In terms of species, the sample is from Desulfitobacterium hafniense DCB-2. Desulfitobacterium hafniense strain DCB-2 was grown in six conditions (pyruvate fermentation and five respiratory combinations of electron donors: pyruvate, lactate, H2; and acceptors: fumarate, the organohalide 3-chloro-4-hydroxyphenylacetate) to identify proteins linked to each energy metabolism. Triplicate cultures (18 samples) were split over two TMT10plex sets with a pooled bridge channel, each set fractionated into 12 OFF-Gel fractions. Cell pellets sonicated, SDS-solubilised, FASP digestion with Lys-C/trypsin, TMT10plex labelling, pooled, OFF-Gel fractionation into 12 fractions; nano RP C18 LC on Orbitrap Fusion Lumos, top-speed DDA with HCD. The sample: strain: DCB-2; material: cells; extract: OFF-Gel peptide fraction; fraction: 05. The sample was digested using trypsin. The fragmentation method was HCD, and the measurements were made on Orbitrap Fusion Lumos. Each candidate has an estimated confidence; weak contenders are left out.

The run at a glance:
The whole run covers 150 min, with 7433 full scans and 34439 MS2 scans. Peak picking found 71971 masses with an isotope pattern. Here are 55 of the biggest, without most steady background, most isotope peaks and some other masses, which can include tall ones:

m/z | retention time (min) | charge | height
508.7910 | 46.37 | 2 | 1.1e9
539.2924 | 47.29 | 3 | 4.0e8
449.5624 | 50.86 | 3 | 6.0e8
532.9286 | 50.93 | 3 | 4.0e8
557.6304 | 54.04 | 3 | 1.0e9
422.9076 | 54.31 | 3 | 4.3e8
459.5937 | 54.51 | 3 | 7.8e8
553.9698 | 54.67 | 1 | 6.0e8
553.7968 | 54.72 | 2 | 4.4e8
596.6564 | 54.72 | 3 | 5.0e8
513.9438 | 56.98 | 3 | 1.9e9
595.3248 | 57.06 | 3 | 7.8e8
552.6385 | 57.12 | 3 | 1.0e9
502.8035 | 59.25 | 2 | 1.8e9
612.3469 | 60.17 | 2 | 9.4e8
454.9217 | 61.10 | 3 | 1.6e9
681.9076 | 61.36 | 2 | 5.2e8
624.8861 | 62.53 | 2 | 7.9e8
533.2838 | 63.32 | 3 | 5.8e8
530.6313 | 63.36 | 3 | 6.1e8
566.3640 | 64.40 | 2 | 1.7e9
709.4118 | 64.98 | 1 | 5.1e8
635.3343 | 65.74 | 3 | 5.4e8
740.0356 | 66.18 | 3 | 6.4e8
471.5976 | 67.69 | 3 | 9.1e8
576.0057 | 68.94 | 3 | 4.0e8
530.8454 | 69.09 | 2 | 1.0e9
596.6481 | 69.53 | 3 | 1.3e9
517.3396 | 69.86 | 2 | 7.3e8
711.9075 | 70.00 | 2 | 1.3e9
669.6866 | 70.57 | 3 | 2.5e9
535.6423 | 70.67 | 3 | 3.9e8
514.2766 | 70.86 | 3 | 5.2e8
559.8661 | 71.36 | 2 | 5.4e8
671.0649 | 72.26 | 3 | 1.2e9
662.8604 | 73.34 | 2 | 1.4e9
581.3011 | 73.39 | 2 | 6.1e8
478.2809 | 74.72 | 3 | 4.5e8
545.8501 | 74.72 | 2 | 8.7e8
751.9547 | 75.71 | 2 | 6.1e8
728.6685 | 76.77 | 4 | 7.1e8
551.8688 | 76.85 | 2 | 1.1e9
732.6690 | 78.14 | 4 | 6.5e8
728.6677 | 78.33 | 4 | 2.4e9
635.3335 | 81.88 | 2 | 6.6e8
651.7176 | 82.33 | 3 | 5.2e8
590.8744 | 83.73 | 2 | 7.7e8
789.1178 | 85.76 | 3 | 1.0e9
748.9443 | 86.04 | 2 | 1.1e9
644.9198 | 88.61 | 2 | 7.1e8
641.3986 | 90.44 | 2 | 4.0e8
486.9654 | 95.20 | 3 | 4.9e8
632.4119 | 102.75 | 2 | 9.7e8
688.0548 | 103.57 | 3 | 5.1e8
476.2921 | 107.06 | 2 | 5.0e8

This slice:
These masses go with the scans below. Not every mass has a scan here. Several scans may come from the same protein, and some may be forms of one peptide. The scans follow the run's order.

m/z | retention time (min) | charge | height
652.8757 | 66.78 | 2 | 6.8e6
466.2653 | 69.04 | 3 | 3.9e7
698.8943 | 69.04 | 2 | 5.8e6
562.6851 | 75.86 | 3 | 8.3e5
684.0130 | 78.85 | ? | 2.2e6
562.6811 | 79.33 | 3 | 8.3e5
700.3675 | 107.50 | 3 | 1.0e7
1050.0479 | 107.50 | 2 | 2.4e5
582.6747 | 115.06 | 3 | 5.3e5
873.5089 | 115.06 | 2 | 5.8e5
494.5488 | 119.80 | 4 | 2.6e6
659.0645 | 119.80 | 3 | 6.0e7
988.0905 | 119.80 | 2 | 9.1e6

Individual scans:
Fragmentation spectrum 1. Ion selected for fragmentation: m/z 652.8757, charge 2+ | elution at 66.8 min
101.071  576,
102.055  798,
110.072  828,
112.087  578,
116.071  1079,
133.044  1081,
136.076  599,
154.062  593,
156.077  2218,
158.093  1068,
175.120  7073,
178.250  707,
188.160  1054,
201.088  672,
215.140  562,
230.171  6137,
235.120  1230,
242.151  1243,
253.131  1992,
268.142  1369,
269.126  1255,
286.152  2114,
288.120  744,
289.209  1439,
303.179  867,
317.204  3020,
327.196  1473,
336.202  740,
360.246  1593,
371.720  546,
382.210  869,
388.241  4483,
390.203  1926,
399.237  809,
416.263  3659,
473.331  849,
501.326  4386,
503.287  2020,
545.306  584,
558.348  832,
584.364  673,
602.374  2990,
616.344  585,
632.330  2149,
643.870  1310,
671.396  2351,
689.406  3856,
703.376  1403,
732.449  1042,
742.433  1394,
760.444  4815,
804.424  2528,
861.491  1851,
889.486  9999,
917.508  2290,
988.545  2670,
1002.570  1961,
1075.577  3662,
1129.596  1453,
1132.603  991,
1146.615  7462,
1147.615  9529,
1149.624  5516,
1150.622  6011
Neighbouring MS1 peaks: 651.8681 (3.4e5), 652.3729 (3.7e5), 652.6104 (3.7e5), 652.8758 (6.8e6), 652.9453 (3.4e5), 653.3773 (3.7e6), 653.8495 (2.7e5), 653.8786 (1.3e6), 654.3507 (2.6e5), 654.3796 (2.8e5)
Call: [TMT6plex]-SALTSAELQR
Estimated probability: 99%
Protein: Alanine--tRNA ligase (alaS, Q24UT2)
Peaks accounted for:
| m/z | ion |
|---|---|
| 101.07 | immonium Q |
| 102.06 | immonium E |
| 112.09 | immonium R-NH3 |
| 158.09 | y1-NH3 |
| 175.12 | y1 |
| 201.09 | int(AE) |
| 215.14 | int(LT) |
| 230.17 | tag ion |
| 242.15 | int(LQ) |
| 286.15 | y2-NH3 |
| 288.12 | int(SAE) |
| 289.21 | a1 |
| 303.18 | y2 |
| 317.20 | b1 |
| 360.25 | a2 |
| 388.24 | b2 |
| 399.24 | y3-NH3 |
| 416.26 | y3 |
| 473.33 | a3 |
| 501.33 | b3 |
| 545.31 | y4 |
| 584.36 | b4-H2O |
| 602.37 | b4 |
| 616.34 | y5 |
| 643.87 | precursor-H2O^2 |
| 671.40 | b5-H2O |
| 689.41 | b5 |
| 703.38 | y6 |
| 732.45 | a6 |
| 742.43 | b6-H2O |
| 760.44 | b6 |
| 804.42 | y7 |
| 861.49 | a7 |
| 889.49 | b7 |
| 917.51 | y8 |
| 988.55 | y9 |
| 1002.57 | b8 |

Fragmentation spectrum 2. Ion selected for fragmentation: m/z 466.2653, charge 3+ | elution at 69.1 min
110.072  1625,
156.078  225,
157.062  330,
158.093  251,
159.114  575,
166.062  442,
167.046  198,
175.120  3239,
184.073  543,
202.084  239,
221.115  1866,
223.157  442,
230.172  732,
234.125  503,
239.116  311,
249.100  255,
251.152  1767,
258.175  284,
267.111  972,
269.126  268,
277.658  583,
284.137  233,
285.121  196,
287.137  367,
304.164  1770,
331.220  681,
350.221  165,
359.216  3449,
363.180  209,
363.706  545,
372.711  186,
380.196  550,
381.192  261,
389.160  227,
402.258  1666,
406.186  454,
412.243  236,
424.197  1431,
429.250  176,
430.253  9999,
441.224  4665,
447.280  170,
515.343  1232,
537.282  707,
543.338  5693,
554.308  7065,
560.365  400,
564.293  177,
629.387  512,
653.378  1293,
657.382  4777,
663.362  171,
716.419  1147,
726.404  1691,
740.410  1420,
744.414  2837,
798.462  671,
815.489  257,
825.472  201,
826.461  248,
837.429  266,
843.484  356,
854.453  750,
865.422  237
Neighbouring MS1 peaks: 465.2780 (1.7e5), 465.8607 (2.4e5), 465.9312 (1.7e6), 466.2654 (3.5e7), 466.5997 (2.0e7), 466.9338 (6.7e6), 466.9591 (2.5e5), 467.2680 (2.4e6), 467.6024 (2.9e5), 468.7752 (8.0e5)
Call: [TMT6plex]-EAINSVLHER
Estimated probability: 99%
Protein: Putative transcriptional regulator, CopG family (Dhaf_1347, B8G285)
Peaks accounted for:
| m/z | ion |
|---|---|
| 110.07 | immonium H |
| 158.09 | y1-NH3 |
| 175.12 | y1 |
| 184.07 | int(NS-H2O) |
| 202.08 | int(NS) |
| 221.12 | y3^2 |
| 223.16 | int(LH-CO) |
| 230.17 | tag ion |
| 239.12 | int(HE-CO) |
| 249.10 | int(HE-H2O) |
| 251.15 | int(LH) |
| 267.11 | int(HE) |
| 277.66 | y4^2 |
| 287.14 | y2-NH3 |
| 304.16 | y2 |
| 331.22 | a1 |
| 350.22 | int(VLH) |
| 359.22 | b1 |
| 380.20 | int(LHE) |
| 402.26 | a2 |
| 412.24 | b2-H2O |
| 424.20 | y3-NH3 |
| 430.25 | b2 |
| 441.22 | y3 |
| 515.34 | a3 |
| 537.28 | y4-NH3 |
| 543.34 | b3 |
| 554.31 | y4 |
| 629.39 | a4 |
| 653.38 | y5 |
| 657.38 | b4 |
| 716.42 | a5 |
| 726.40 | b5-H2O |
| 740.41 | y6 |
| 744.41 | b5 |
| 815.49 | a6 |
| 825.47 | b6-H2O |
| 826.46 | b6-NH3 |
| 837.43 | y7-NH3 |
| 843.48 | b6 |
| 854.45 | y7 |

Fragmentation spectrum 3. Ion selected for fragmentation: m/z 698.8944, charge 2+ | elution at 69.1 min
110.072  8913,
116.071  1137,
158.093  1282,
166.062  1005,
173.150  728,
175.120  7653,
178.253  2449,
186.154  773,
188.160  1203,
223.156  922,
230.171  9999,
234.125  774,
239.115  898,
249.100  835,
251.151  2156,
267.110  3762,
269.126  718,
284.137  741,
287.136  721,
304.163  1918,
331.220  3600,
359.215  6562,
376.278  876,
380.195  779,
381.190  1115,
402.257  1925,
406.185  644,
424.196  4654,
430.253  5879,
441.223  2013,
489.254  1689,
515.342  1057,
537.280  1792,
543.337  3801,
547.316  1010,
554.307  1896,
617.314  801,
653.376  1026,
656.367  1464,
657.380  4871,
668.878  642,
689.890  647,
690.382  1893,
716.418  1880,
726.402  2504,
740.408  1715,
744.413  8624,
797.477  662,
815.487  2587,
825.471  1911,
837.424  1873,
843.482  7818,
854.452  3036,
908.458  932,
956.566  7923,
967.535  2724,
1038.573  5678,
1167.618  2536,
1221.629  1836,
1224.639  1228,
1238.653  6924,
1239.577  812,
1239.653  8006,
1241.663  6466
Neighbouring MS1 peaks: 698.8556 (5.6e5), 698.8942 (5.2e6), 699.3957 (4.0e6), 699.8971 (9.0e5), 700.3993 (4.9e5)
The same neutral mass as scan 2, at another charge and at about the same time. The peaks in common include scan 2's b6, y1, y2, y3, y4, y5, y6 and y7.
Call: [TMT6plex]-EAINSVLHER
Estimated probability: 99%
Protein: Putative transcriptional regulator, CopG family (Dhaf_1347, B8G285)
Peaks accounted for:
| m/z | ion |
|---|---|
| 110.07 | immonium H |
| 158.09 | y1-NH3 |
| 175.12 | y1 |
| 223.16 | int(LH-CO) |
| 230.17 | tag ion |
| 239.12 | int(HE-CO) |
| 249.10 | int(HE-H2O) |
| 251.15 | int(LH) |
| 267.11 | int(HE) |
| 287.14 | y2-NH3 |
| 304.16 | y2 |
| 331.22 | a1 |
| 359.22 | b1 |
| 380.20 | int(LHE) |
| 402.26 | a2 |
| 424.20 | y3-NH3 |
| 430.25 | b2 |
| 441.22 | y3 |
| 515.34 | a3 |
| 537.28 | y4-NH3 |
| 543.34 | b3 |
| 547.32 | b8^2 |
| 554.31 | y4 |
| 653.38 | y5 |
| 657.38 | b4 |
| 689.89 | precursor-H2O^2 |
| 690.38 | precursor-NH3^2 |
| 716.42 | a5 |
| 726.40 | b5-H2O |
| 740.41 | y6 |
| 744.41 | b5 |
| 815.49 | a6 |
| 825.47 | b6-H2O |
| 837.42 | y7-NH3 |
| 843.48 | b6 |
| 854.45 | y7 |
| 956.57 | b7 |
| 967.54 | y8 |
| 1038.57 | y9 |

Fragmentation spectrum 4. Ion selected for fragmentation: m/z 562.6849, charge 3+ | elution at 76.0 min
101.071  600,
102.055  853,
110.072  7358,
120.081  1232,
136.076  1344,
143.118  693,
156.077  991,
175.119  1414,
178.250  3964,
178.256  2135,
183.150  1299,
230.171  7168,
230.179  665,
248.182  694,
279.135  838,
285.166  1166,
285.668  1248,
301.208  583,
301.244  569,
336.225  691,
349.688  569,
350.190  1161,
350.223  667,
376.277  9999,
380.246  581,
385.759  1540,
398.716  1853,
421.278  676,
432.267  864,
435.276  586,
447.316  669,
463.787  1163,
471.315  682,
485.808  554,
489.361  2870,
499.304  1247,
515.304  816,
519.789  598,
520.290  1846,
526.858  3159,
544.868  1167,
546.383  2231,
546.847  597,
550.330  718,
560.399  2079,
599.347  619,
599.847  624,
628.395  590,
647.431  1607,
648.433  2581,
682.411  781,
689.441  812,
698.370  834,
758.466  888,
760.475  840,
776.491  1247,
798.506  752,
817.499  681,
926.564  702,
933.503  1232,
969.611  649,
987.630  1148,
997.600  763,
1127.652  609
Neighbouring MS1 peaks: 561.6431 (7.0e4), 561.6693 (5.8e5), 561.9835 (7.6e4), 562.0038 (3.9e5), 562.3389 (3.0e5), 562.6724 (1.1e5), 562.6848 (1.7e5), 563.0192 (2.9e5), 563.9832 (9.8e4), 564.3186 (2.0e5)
Call: [TMT6plex]-RIEAVAGAEALK[TMT6plex]
Estimated probability: 99%
Protein: Alanine--tRNA ligase (alaS, Q24UT2)
Peaks accounted for:
| m/z | ion |
|---|---|
| 102.06 | immonium E |
| 230.17 | tag ion |
| 350.22 | b4^2 |
| 376.28 | y1 |
| 435.28 | b6^2 |
| 463.79 | b7^2 |
| 489.36 | y2 |
| 499.30 | b8^2 |
| 560.40 | y3 |
| 599.35 | b10^2 |
| 599.85 | b10^2 iso1 |
| 628.40 | b3 |
| 682.41 | b4-NH3 |
| 689.44 | y4 |
| 760.48 | y5 |
| 798.51 | b5 |
| 817.50 | y6 |
| 926.56 | b7 |
| 969.61 | a8 |
| 997.60 | b8 |

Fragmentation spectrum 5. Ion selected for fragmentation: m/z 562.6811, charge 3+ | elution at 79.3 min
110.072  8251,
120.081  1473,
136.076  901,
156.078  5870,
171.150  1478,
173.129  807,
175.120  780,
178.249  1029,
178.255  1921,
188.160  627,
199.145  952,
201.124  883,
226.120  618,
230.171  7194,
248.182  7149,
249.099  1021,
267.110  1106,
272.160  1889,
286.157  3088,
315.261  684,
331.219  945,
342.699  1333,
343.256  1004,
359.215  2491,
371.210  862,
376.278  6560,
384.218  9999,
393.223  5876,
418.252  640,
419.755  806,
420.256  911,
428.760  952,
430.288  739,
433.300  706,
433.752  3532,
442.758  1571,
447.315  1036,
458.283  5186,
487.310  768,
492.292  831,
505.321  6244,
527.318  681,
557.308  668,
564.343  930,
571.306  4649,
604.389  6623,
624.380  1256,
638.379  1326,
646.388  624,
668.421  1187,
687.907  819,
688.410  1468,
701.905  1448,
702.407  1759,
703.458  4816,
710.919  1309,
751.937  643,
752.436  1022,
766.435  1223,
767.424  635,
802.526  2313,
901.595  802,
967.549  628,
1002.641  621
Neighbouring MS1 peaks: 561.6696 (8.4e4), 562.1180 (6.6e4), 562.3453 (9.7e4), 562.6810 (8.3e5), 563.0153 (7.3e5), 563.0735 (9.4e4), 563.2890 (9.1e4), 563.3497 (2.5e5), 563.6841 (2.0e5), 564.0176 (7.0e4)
Call: [TMT6plex]-TSH[Oxidation]ITVVVVEK[TMT6plex]
Estimated probability: 90%
Protein: Large ribosomal subunit protein uL22 (rplV, B8G1X1)
Peaks accounted for:
| m/z | ion |
|---|---|
| 110.07 | immonium H |
| 171.15 | int(VV-CO) |
| 173.13 | int(TV-CO) |
| 199.15 | int(VV) |
| 201.12 | int(TV) |
| 230.17 | tag ion |
| 286.16 | b3^2 |
| 331.22 | b1 |
| 342.70 | b4^2 |
| 376.28 | y1 |
| 384.22 | b5-H2O^2 |
| 393.22 | b5^2 |
| 418.25 | b2 |
| 433.75 | b6-H2O^2 |
| 442.76 | b6^2 |
| 487.31 | y2-H2O |
| 492.29 | b7^2 |
| 505.32 | y2 |
| 571.31 | b3 |
| 604.39 | y3 |
| 703.46 | y4 |
| 767.42 | b5-H2O |
| 802.53 | y5 |
| 901.60 | y6 |
| 1002.64 | y7 |

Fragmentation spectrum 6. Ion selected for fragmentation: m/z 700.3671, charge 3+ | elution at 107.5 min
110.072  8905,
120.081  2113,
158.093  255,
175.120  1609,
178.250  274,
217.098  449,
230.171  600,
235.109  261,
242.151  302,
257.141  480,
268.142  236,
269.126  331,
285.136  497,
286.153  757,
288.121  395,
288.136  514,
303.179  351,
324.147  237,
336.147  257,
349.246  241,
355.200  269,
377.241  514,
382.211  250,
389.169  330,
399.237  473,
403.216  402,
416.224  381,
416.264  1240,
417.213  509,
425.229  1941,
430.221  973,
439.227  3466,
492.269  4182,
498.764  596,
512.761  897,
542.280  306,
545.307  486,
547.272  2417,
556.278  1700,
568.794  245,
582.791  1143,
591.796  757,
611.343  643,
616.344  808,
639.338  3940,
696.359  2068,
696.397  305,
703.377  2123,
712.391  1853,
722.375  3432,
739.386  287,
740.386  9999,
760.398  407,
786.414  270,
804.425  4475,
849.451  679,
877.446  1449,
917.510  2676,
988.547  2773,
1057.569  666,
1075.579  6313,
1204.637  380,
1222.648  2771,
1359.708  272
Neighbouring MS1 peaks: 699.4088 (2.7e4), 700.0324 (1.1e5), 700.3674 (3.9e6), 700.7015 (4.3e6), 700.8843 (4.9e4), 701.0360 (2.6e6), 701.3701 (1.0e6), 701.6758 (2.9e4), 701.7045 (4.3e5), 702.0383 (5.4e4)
Against scan 1, the neutral mass is about 794.34 Da heavier. Shared peaks include that scan's y2, y3, y4, y5, y6, y7, y8 and y9.
Call: [TMT6plex]-FDFTHFSALTSAELQR
Estimated probability: 99%
Protein: Alanine--tRNA ligase (alaS, Q24UT2)
Peaks accounted for:
| m/z | ion |
|---|---|
| 110.07 | immonium H |
| 120.08 | immonium F |
| 158.09 | y1-NH3 |
| 175.12 | y1 |
| 217.10 | int(FS-H2O) |
| 230.17 | tag ion |
| 235.11 | int(FS) |
| 242.15 | int(LQ) |
| 257.14 | int(HF-CO) |
| 285.14 | int(HF) |
| 286.15 | y2-NH3 |
| 288.12 | int(SAE) |
| 303.18 | y2 |
| 349.25 | a1 |
| 377.24 | b1 |
| 389.17 | int(TSAE) |
| 399.24 | y3-NH3 |
| 416.26 | y3 |
| 430.22 | b5-H2O^2 |
| 439.23 | b5^2 |
| 492.27 | b2 |
| 512.76 | b6^2 |
| 545.31 | y4 |
| 547.27 | b7-H2O^2 |
| 556.28 | b7^2 |
| 582.79 | b8-H2O^2 |
| 591.80 | b8^2 |
| 611.34 | a3 |
| 616.34 | y5 |
| 639.34 | b3 |
| 703.38 | y6 |
| 712.39 | a4 |
| 722.38 | b4-H2O |
| 740.39 | b4 |
| 786.41 | y7-H2O |
| 804.43 | y7 |
| 849.45 | a5 |
| 877.45 | b5 |
| 917.51 | y8 |
| 988.55 | y9 |
| 1057.57 | y10-H2O |
| 1075.58 | y10 |
| 1204.64 | y11-H2O |
| 1222.65 | y11 |
| 1359.71 | y12 |

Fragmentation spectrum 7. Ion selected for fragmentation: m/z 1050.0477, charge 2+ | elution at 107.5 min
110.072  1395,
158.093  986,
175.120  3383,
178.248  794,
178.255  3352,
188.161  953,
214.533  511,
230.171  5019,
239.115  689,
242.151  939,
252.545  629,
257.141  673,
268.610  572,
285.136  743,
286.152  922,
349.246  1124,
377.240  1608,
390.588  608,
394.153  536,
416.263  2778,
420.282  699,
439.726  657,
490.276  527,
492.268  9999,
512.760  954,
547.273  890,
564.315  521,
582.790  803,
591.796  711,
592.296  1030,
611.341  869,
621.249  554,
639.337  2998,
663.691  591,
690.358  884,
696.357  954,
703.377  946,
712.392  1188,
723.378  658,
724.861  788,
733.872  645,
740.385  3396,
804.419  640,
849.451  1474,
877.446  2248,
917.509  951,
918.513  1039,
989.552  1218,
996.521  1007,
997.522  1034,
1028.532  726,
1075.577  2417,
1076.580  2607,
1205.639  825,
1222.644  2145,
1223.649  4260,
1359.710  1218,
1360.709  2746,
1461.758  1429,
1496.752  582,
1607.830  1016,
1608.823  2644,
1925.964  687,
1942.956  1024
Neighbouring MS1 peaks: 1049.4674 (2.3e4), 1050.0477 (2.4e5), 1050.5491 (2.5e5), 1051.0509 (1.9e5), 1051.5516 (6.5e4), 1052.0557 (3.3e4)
The same neutral mass as scan 6, in a different charge state and at about the same time. The peaks in common include scan 6's y1, y3, y6, y7, y8, y10, y11 and y12.
Call: [TMT6plex]-FDFTHFSALTSAELQR
Estimated probability: 99%
Protein: Alanine--tRNA ligase (alaS, Q24UT2)
Peaks accounted for:
| m/z | ion |
|---|---|
| 110.07 | immonium H |
| 158.09 | y1-NH3 |
| 175.12 | y1 |
| 230.17 | tag ion |
| 239.12 | int(TH) |
| 242.15 | int(LQ) |
| 257.14 | int(HF-CO) |
| 285.14 | int(HF) |
| 286.15 | y2-NH3 |
| 349.25 | a1 |
| 377.24 | b1 |
| 416.26 | y3 |
| 492.27 | b2 |
| 582.79 | b8-H2O^2 |
| 591.80 | b8^2 |
| 592.30 | b8^2 iso1 |
| 611.34 | a3 |
| 639.34 | b3 |
| 703.38 | y6 |
| 712.39 | a4 |
| 740.39 | b4 |
| 804.42 | y7 |
| 849.45 | a5 |
| 877.45 | b5 |
| 917.51 | y8 |
| 918.51 | y8 iso1 |
| 1075.58 | y10 |
| 1076.58 | y10 iso1 |
| 1222.64 | y11 |
| 1359.71 | y12 |
| 1607.83 | y14 |

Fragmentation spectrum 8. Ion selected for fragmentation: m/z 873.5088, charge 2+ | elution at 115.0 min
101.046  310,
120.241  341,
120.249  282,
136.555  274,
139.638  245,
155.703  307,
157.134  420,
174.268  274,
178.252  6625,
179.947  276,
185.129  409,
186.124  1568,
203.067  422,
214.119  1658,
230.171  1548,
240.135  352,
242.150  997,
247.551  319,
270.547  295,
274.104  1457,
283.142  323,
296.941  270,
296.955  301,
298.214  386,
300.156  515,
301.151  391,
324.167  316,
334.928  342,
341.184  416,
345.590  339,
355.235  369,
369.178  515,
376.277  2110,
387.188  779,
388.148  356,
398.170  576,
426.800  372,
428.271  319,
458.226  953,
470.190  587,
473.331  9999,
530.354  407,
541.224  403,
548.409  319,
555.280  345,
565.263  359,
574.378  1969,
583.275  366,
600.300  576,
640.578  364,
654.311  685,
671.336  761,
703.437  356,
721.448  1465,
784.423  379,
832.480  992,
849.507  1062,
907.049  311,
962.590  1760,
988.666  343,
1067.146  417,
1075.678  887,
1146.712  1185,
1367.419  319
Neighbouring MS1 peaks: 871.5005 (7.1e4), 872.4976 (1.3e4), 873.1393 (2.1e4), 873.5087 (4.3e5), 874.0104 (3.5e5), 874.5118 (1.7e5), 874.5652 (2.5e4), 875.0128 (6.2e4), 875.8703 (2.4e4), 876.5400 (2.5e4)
Call: NVSDALAILQFTPK[TMT6plex]
Estimated probability: 99%
Protein: Large ribosomal subunit protein uL22 (rplV, B8G1X1)
Peaks accounted for:
| m/z | ion |
|---|---|
| 157.13 | int(AL-CO) |
| 185.13 | int(AL) |
| 186.12 | a2 |
| 203.07 | int(SD) |
| 214.12 | b2 |
| 230.17 | tag ion |
| 242.15 | int(LQ) |
| 274.10 | int(SDA) |
| 283.14 | b3-H2O |
| 298.21 | int(LAI) |
| 300.16 | int(DAL) |
| 301.15 | b3 |
| 355.24 | int(ILQ) |
| 376.28 | y1 |
| 387.19 | int(SDAL) |
| 398.17 | b4-H2O |
| 470.19 | b5-NH3 |
| 473.33 | y2 |
| 574.38 | y3 |
| 583.28 | b6-NH3 |
| 600.30 | b6 |
| 654.31 | b7-NH3 |
| 671.34 | b7 |
| 703.44 | y4-H2O |
| 721.45 | y4 |
| 784.42 | b8 |
| 832.48 | y5-NH3 |
| 849.51 | y5 |
| 962.59 | y6 |
| 1075.68 | y7 |
| 1146.71 | y8 |

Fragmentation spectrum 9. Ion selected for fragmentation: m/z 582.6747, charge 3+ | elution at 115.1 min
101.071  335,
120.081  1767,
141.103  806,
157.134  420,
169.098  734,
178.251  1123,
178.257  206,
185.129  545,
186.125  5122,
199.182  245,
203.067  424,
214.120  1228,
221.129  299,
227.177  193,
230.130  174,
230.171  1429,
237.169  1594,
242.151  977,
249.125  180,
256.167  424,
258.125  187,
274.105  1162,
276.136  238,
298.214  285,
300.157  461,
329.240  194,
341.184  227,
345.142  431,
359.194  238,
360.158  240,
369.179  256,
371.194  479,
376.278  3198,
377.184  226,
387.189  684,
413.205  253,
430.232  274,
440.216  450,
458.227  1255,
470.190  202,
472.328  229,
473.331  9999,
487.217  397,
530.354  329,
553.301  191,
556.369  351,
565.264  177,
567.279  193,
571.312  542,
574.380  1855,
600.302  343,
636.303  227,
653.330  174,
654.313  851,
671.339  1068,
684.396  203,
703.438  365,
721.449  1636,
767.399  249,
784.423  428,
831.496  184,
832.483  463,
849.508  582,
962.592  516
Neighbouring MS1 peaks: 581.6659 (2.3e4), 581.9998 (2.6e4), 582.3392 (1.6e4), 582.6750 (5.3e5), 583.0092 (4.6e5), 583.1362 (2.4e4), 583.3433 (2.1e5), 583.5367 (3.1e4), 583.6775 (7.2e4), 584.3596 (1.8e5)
The same neutral mass as scan 8, in a different charge state and at about the same time. Recurring here: that scan's b7, b8, y1, y2, y3, y4, y5 and y6.
Call: NVSDALAILQFTPK[TMT6plex]
Estimated probability: 99%
Protein: Large ribosomal subunit protein uL22 (rplV, B8G1X1)
Peaks accounted for:
| m/z | ion |
|---|---|
| 101.07 | immonium Q |
| 120.08 | immonium F |
| 157.13 | int(AL-CO) |
| 185.13 | int(AL) |
| 186.13 | a2 |
| 199.18 | int(IL-CO) |
| 203.07 | int(SD) |
| 214.12 | b2 |
| 221.13 | int(FT-CO) |
| 227.18 | int(IL) |
| 230.17 | tag ion |
| 237.17 | y2^2 |
| 242.15 | int(LQ) |
| 249.13 | int(FT) |
| 256.17 | int(ALA) |
| 274.11 | int(SDA) |
| 276.14 | int(QF) |
| 298.21 | int(LAI) |
| 300.16 | int(DAL) |
| 371.19 | int(DALA) |
| 376.28 | y1 |
| 377.18 | int(QFT) |
| 387.19 | int(SDAL) |
| 470.19 | b5-NH3 |
| 473.33 | y2 |
| 487.22 | b5 |
| 556.37 | y3-H2O |
| 574.38 | y3 |
| 600.30 | b6 |
| 653.33 | b7-H2O |
| 654.31 | b7-NH3 |
| 671.34 | b7 |
| 703.44 | y4-H2O |
| 721.45 | y4 |
| 767.40 | b8-NH3 |
| 784.42 | b8 |
| 831.50 | y5-H2O |
| 832.48 | y5-NH3 |
| 849.51 | y5 |
| 962.59 | y6 |

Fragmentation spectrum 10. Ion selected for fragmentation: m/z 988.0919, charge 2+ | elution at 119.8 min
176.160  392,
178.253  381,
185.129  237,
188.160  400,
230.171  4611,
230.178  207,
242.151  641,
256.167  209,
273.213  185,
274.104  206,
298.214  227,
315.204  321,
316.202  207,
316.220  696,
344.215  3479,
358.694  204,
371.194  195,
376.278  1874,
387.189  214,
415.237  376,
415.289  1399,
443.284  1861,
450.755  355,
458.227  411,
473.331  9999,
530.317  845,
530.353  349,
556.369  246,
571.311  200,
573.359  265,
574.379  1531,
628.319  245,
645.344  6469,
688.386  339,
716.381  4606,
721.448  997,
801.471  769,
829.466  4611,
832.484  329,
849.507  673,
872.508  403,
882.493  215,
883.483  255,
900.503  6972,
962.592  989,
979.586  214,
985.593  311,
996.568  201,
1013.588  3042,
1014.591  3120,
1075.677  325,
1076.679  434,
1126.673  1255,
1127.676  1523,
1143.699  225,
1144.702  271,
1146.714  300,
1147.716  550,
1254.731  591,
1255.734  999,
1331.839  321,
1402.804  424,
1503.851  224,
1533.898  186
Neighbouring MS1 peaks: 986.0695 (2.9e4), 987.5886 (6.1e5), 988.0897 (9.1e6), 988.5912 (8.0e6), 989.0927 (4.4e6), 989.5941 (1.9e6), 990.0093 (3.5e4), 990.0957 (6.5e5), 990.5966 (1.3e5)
Relative to scan 8, the neutral mass is about 229.17 Da heavier. Shared peaks include that scan's y1, y2, y3, y4, y5, y6, y7 and y8. Shifted by that mass: scan 8's b2 to 443.28, b3 to 530.32, b6 to 829.47, b7 to 900.50, b8 to 1013.59.
Call: [TMT6plex]-NVSDALAILQFTPK[TMT6plex]
Estimated probability: 99%
Protein: Large ribosomal subunit protein uL22 (rplV, B8G1X1)
Peaks accounted for:
| m/z | ion |
|---|---|
| 185.13 | int(AL) |
| 230.17 | tag ion |
| 242.15 | int(LQ) |
| 256.17 | int(ALA) |
| 274.10 | int(SDA) |
| 298.21 | int(LAI) |
| 316.22 | a1 |
| 344.22 | b1 |
| 371.19 | int(DALA) |
| 376.28 | y1 |
| 387.19 | int(SDAL) |
| 415.29 | a2 |
| 443.28 | b2 |
| 473.33 | y2 |
| 530.32 | b3 |
| 556.37 | y3-H2O |
| 574.38 | y3 |
| 628.32 | b4-NH3 |
| 645.34 | b4 |
| 688.39 | a5 |
| 716.38 | b5 |
| 721.45 | y4 |
| 801.47 | a6 |
| 829.47 | b6 |
| 832.48 | y5-NH3 |
| 849.51 | y5 |
| 872.51 | a7 |
| 882.49 | b7-H2O |
| 883.48 | b7-NH3 |
| 900.50 | b7 |
| 962.59 | y6 |
| 979.59 | precursor-NH3^2 |
| 985.59 | a8 |
| 996.57 | b8-NH3 |
| 1013.59 | b8 |
| 1014.59 | b8 iso1 |
| 1075.68 | y7 |
| 1076.68 | y7 iso1 |
| 1126.67 | b9 |
| 1127.68 | b9 iso1 |
| 1146.71 | y8 |
| 1254.73 | b10 |

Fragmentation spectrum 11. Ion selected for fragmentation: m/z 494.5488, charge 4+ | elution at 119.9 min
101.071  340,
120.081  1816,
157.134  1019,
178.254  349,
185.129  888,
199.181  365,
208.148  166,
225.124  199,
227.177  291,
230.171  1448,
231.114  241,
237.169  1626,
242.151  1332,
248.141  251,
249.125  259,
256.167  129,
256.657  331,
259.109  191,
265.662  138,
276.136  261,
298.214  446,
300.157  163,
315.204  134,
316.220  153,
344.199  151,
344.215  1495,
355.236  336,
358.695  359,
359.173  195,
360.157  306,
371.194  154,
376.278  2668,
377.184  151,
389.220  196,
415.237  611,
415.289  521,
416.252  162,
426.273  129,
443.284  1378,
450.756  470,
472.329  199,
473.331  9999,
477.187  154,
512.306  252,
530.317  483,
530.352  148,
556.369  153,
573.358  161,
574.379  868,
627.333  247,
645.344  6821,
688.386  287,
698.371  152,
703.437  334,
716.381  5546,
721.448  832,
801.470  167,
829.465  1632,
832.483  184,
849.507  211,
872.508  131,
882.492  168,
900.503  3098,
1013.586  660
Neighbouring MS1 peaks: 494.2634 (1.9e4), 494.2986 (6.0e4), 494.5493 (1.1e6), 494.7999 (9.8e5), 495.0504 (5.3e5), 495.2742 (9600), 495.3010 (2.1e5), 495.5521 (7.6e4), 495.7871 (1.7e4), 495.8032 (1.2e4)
The same neutral mass as scan 10, in a different charge state and at about the same time. Shared peaks include scan 10's b6, b7, b8, y1, y2, y3, y4 and y5.
Call: [TMT6plex]-NVSDALAILQFTPK[TMT6plex]
Estimated probability: 99%
Protein: Large ribosomal subunit protein uL22 (rplV, B8G1X1)
Peaks accounted for:
| m/z | ion |
|---|---|
| 101.07 | immonium Q |
| 120.08 | immonium F |
| 157.13 | int(AL-CO) |
| 185.13 | int(AL) |
| 199.18 | int(IL-CO) |
| 227.18 | int(IL) |
| 230.17 | tag ion |
| 231.11 | int(FT-H2O) |
| 237.17 | y2^2 |
| 242.15 | int(LQ) |
| 248.14 | int(QF-CO) |
| 249.13 | int(FT) |
| 256.17 | int(ALA) |
| 276.14 | int(QF) |
| 298.21 | int(LAI) |
| 300.16 | int(DAL) |
| 316.22 | a1 |
| 344.22 | b1 |
| 355.24 | int(ILQ) |
| 359.17 | int(QFT-H2O) |
| 371.19 | int(DALA) |
| 376.28 | y1 |
| 377.18 | int(QFT) |
| 389.22 | int(LQF) |
| 415.29 | a2 |
| 416.25 | y5-H2O^2 |
| 426.27 | int(AILQ) |
| 443.28 | b2 |
| 473.33 | y2 |
| 512.31 | b3-H2O |
| 530.32 | b3 |
| 556.37 | y3-H2O |
| 574.38 | y3 |
| 627.33 | b4-H2O |
| 645.34 | b4 |
| 688.39 | a5 |
| 698.37 | b5-H2O |
| 703.44 | y4-H2O |
| 716.38 | b5 |
| 721.45 | y4 |
| 801.47 | a6 |
| 829.47 | b6 |
| 832.48 | y5-NH3 |
| 849.51 | y5 |
| 872.51 | a7 |
| 882.49 | b7-H2O |
| 900.50 | b7 |
| 1013.59 | b8 |

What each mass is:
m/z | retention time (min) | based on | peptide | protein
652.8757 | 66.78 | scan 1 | [TMT6plex]-SALTSAELQR | alaS
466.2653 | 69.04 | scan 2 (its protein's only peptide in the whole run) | [TMT6plex]-EAINSVLHER | Putative transcriptional regulator, CopG family (B8G285) (rests on one peptide)
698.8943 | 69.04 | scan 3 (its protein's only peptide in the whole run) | [TMT6plex]-EAINSVLHER | Putative transcriptional regulator, CopG family (B8G285) (rests on one peptide)
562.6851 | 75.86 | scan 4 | [TMT6plex]-RIEAVAGAEALK[TMT6plex] | alaS
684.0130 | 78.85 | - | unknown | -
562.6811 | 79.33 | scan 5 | [TMT6plex]-TSH[Oxidation]ITVVVVEK[TMT6plex] | rplV
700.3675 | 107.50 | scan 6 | [TMT6plex]-FDFTHFSALTSAELQR | alaS
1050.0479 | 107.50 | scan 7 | [TMT6plex]-FDFTHFSALTSAELQR | alaS
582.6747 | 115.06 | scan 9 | NVSDALAILQFTPK[TMT6plex] | rplV
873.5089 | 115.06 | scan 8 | NVSDALAILQFTPK[TMT6plex] | rplV
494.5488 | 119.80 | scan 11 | [TMT6plex]-NVSDALAILQFTPK[TMT6plex] | rplV
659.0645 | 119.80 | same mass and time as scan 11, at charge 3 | [TMT6plex]-NVSDALAILQFTPK[TMT6plex] | rplV
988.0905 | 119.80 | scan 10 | [TMT6plex]-NVSDALAILQFTPK[TMT6plex] | rplV

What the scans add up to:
- Scans 1, 4, 6 and 7: 3 peptides of Alanine--tRNA ligase (alaS, Q24UT2). These scans cover residues 595-610 and 693-704 of its 875 residues.
- Scans 5, 8, 9, 10 and 11: 2 peptides of Large ribosomal subunit protein uL22 (rplV, B8G1X1). These scans cover residues 29-42 and 101-111 of its 114 residues.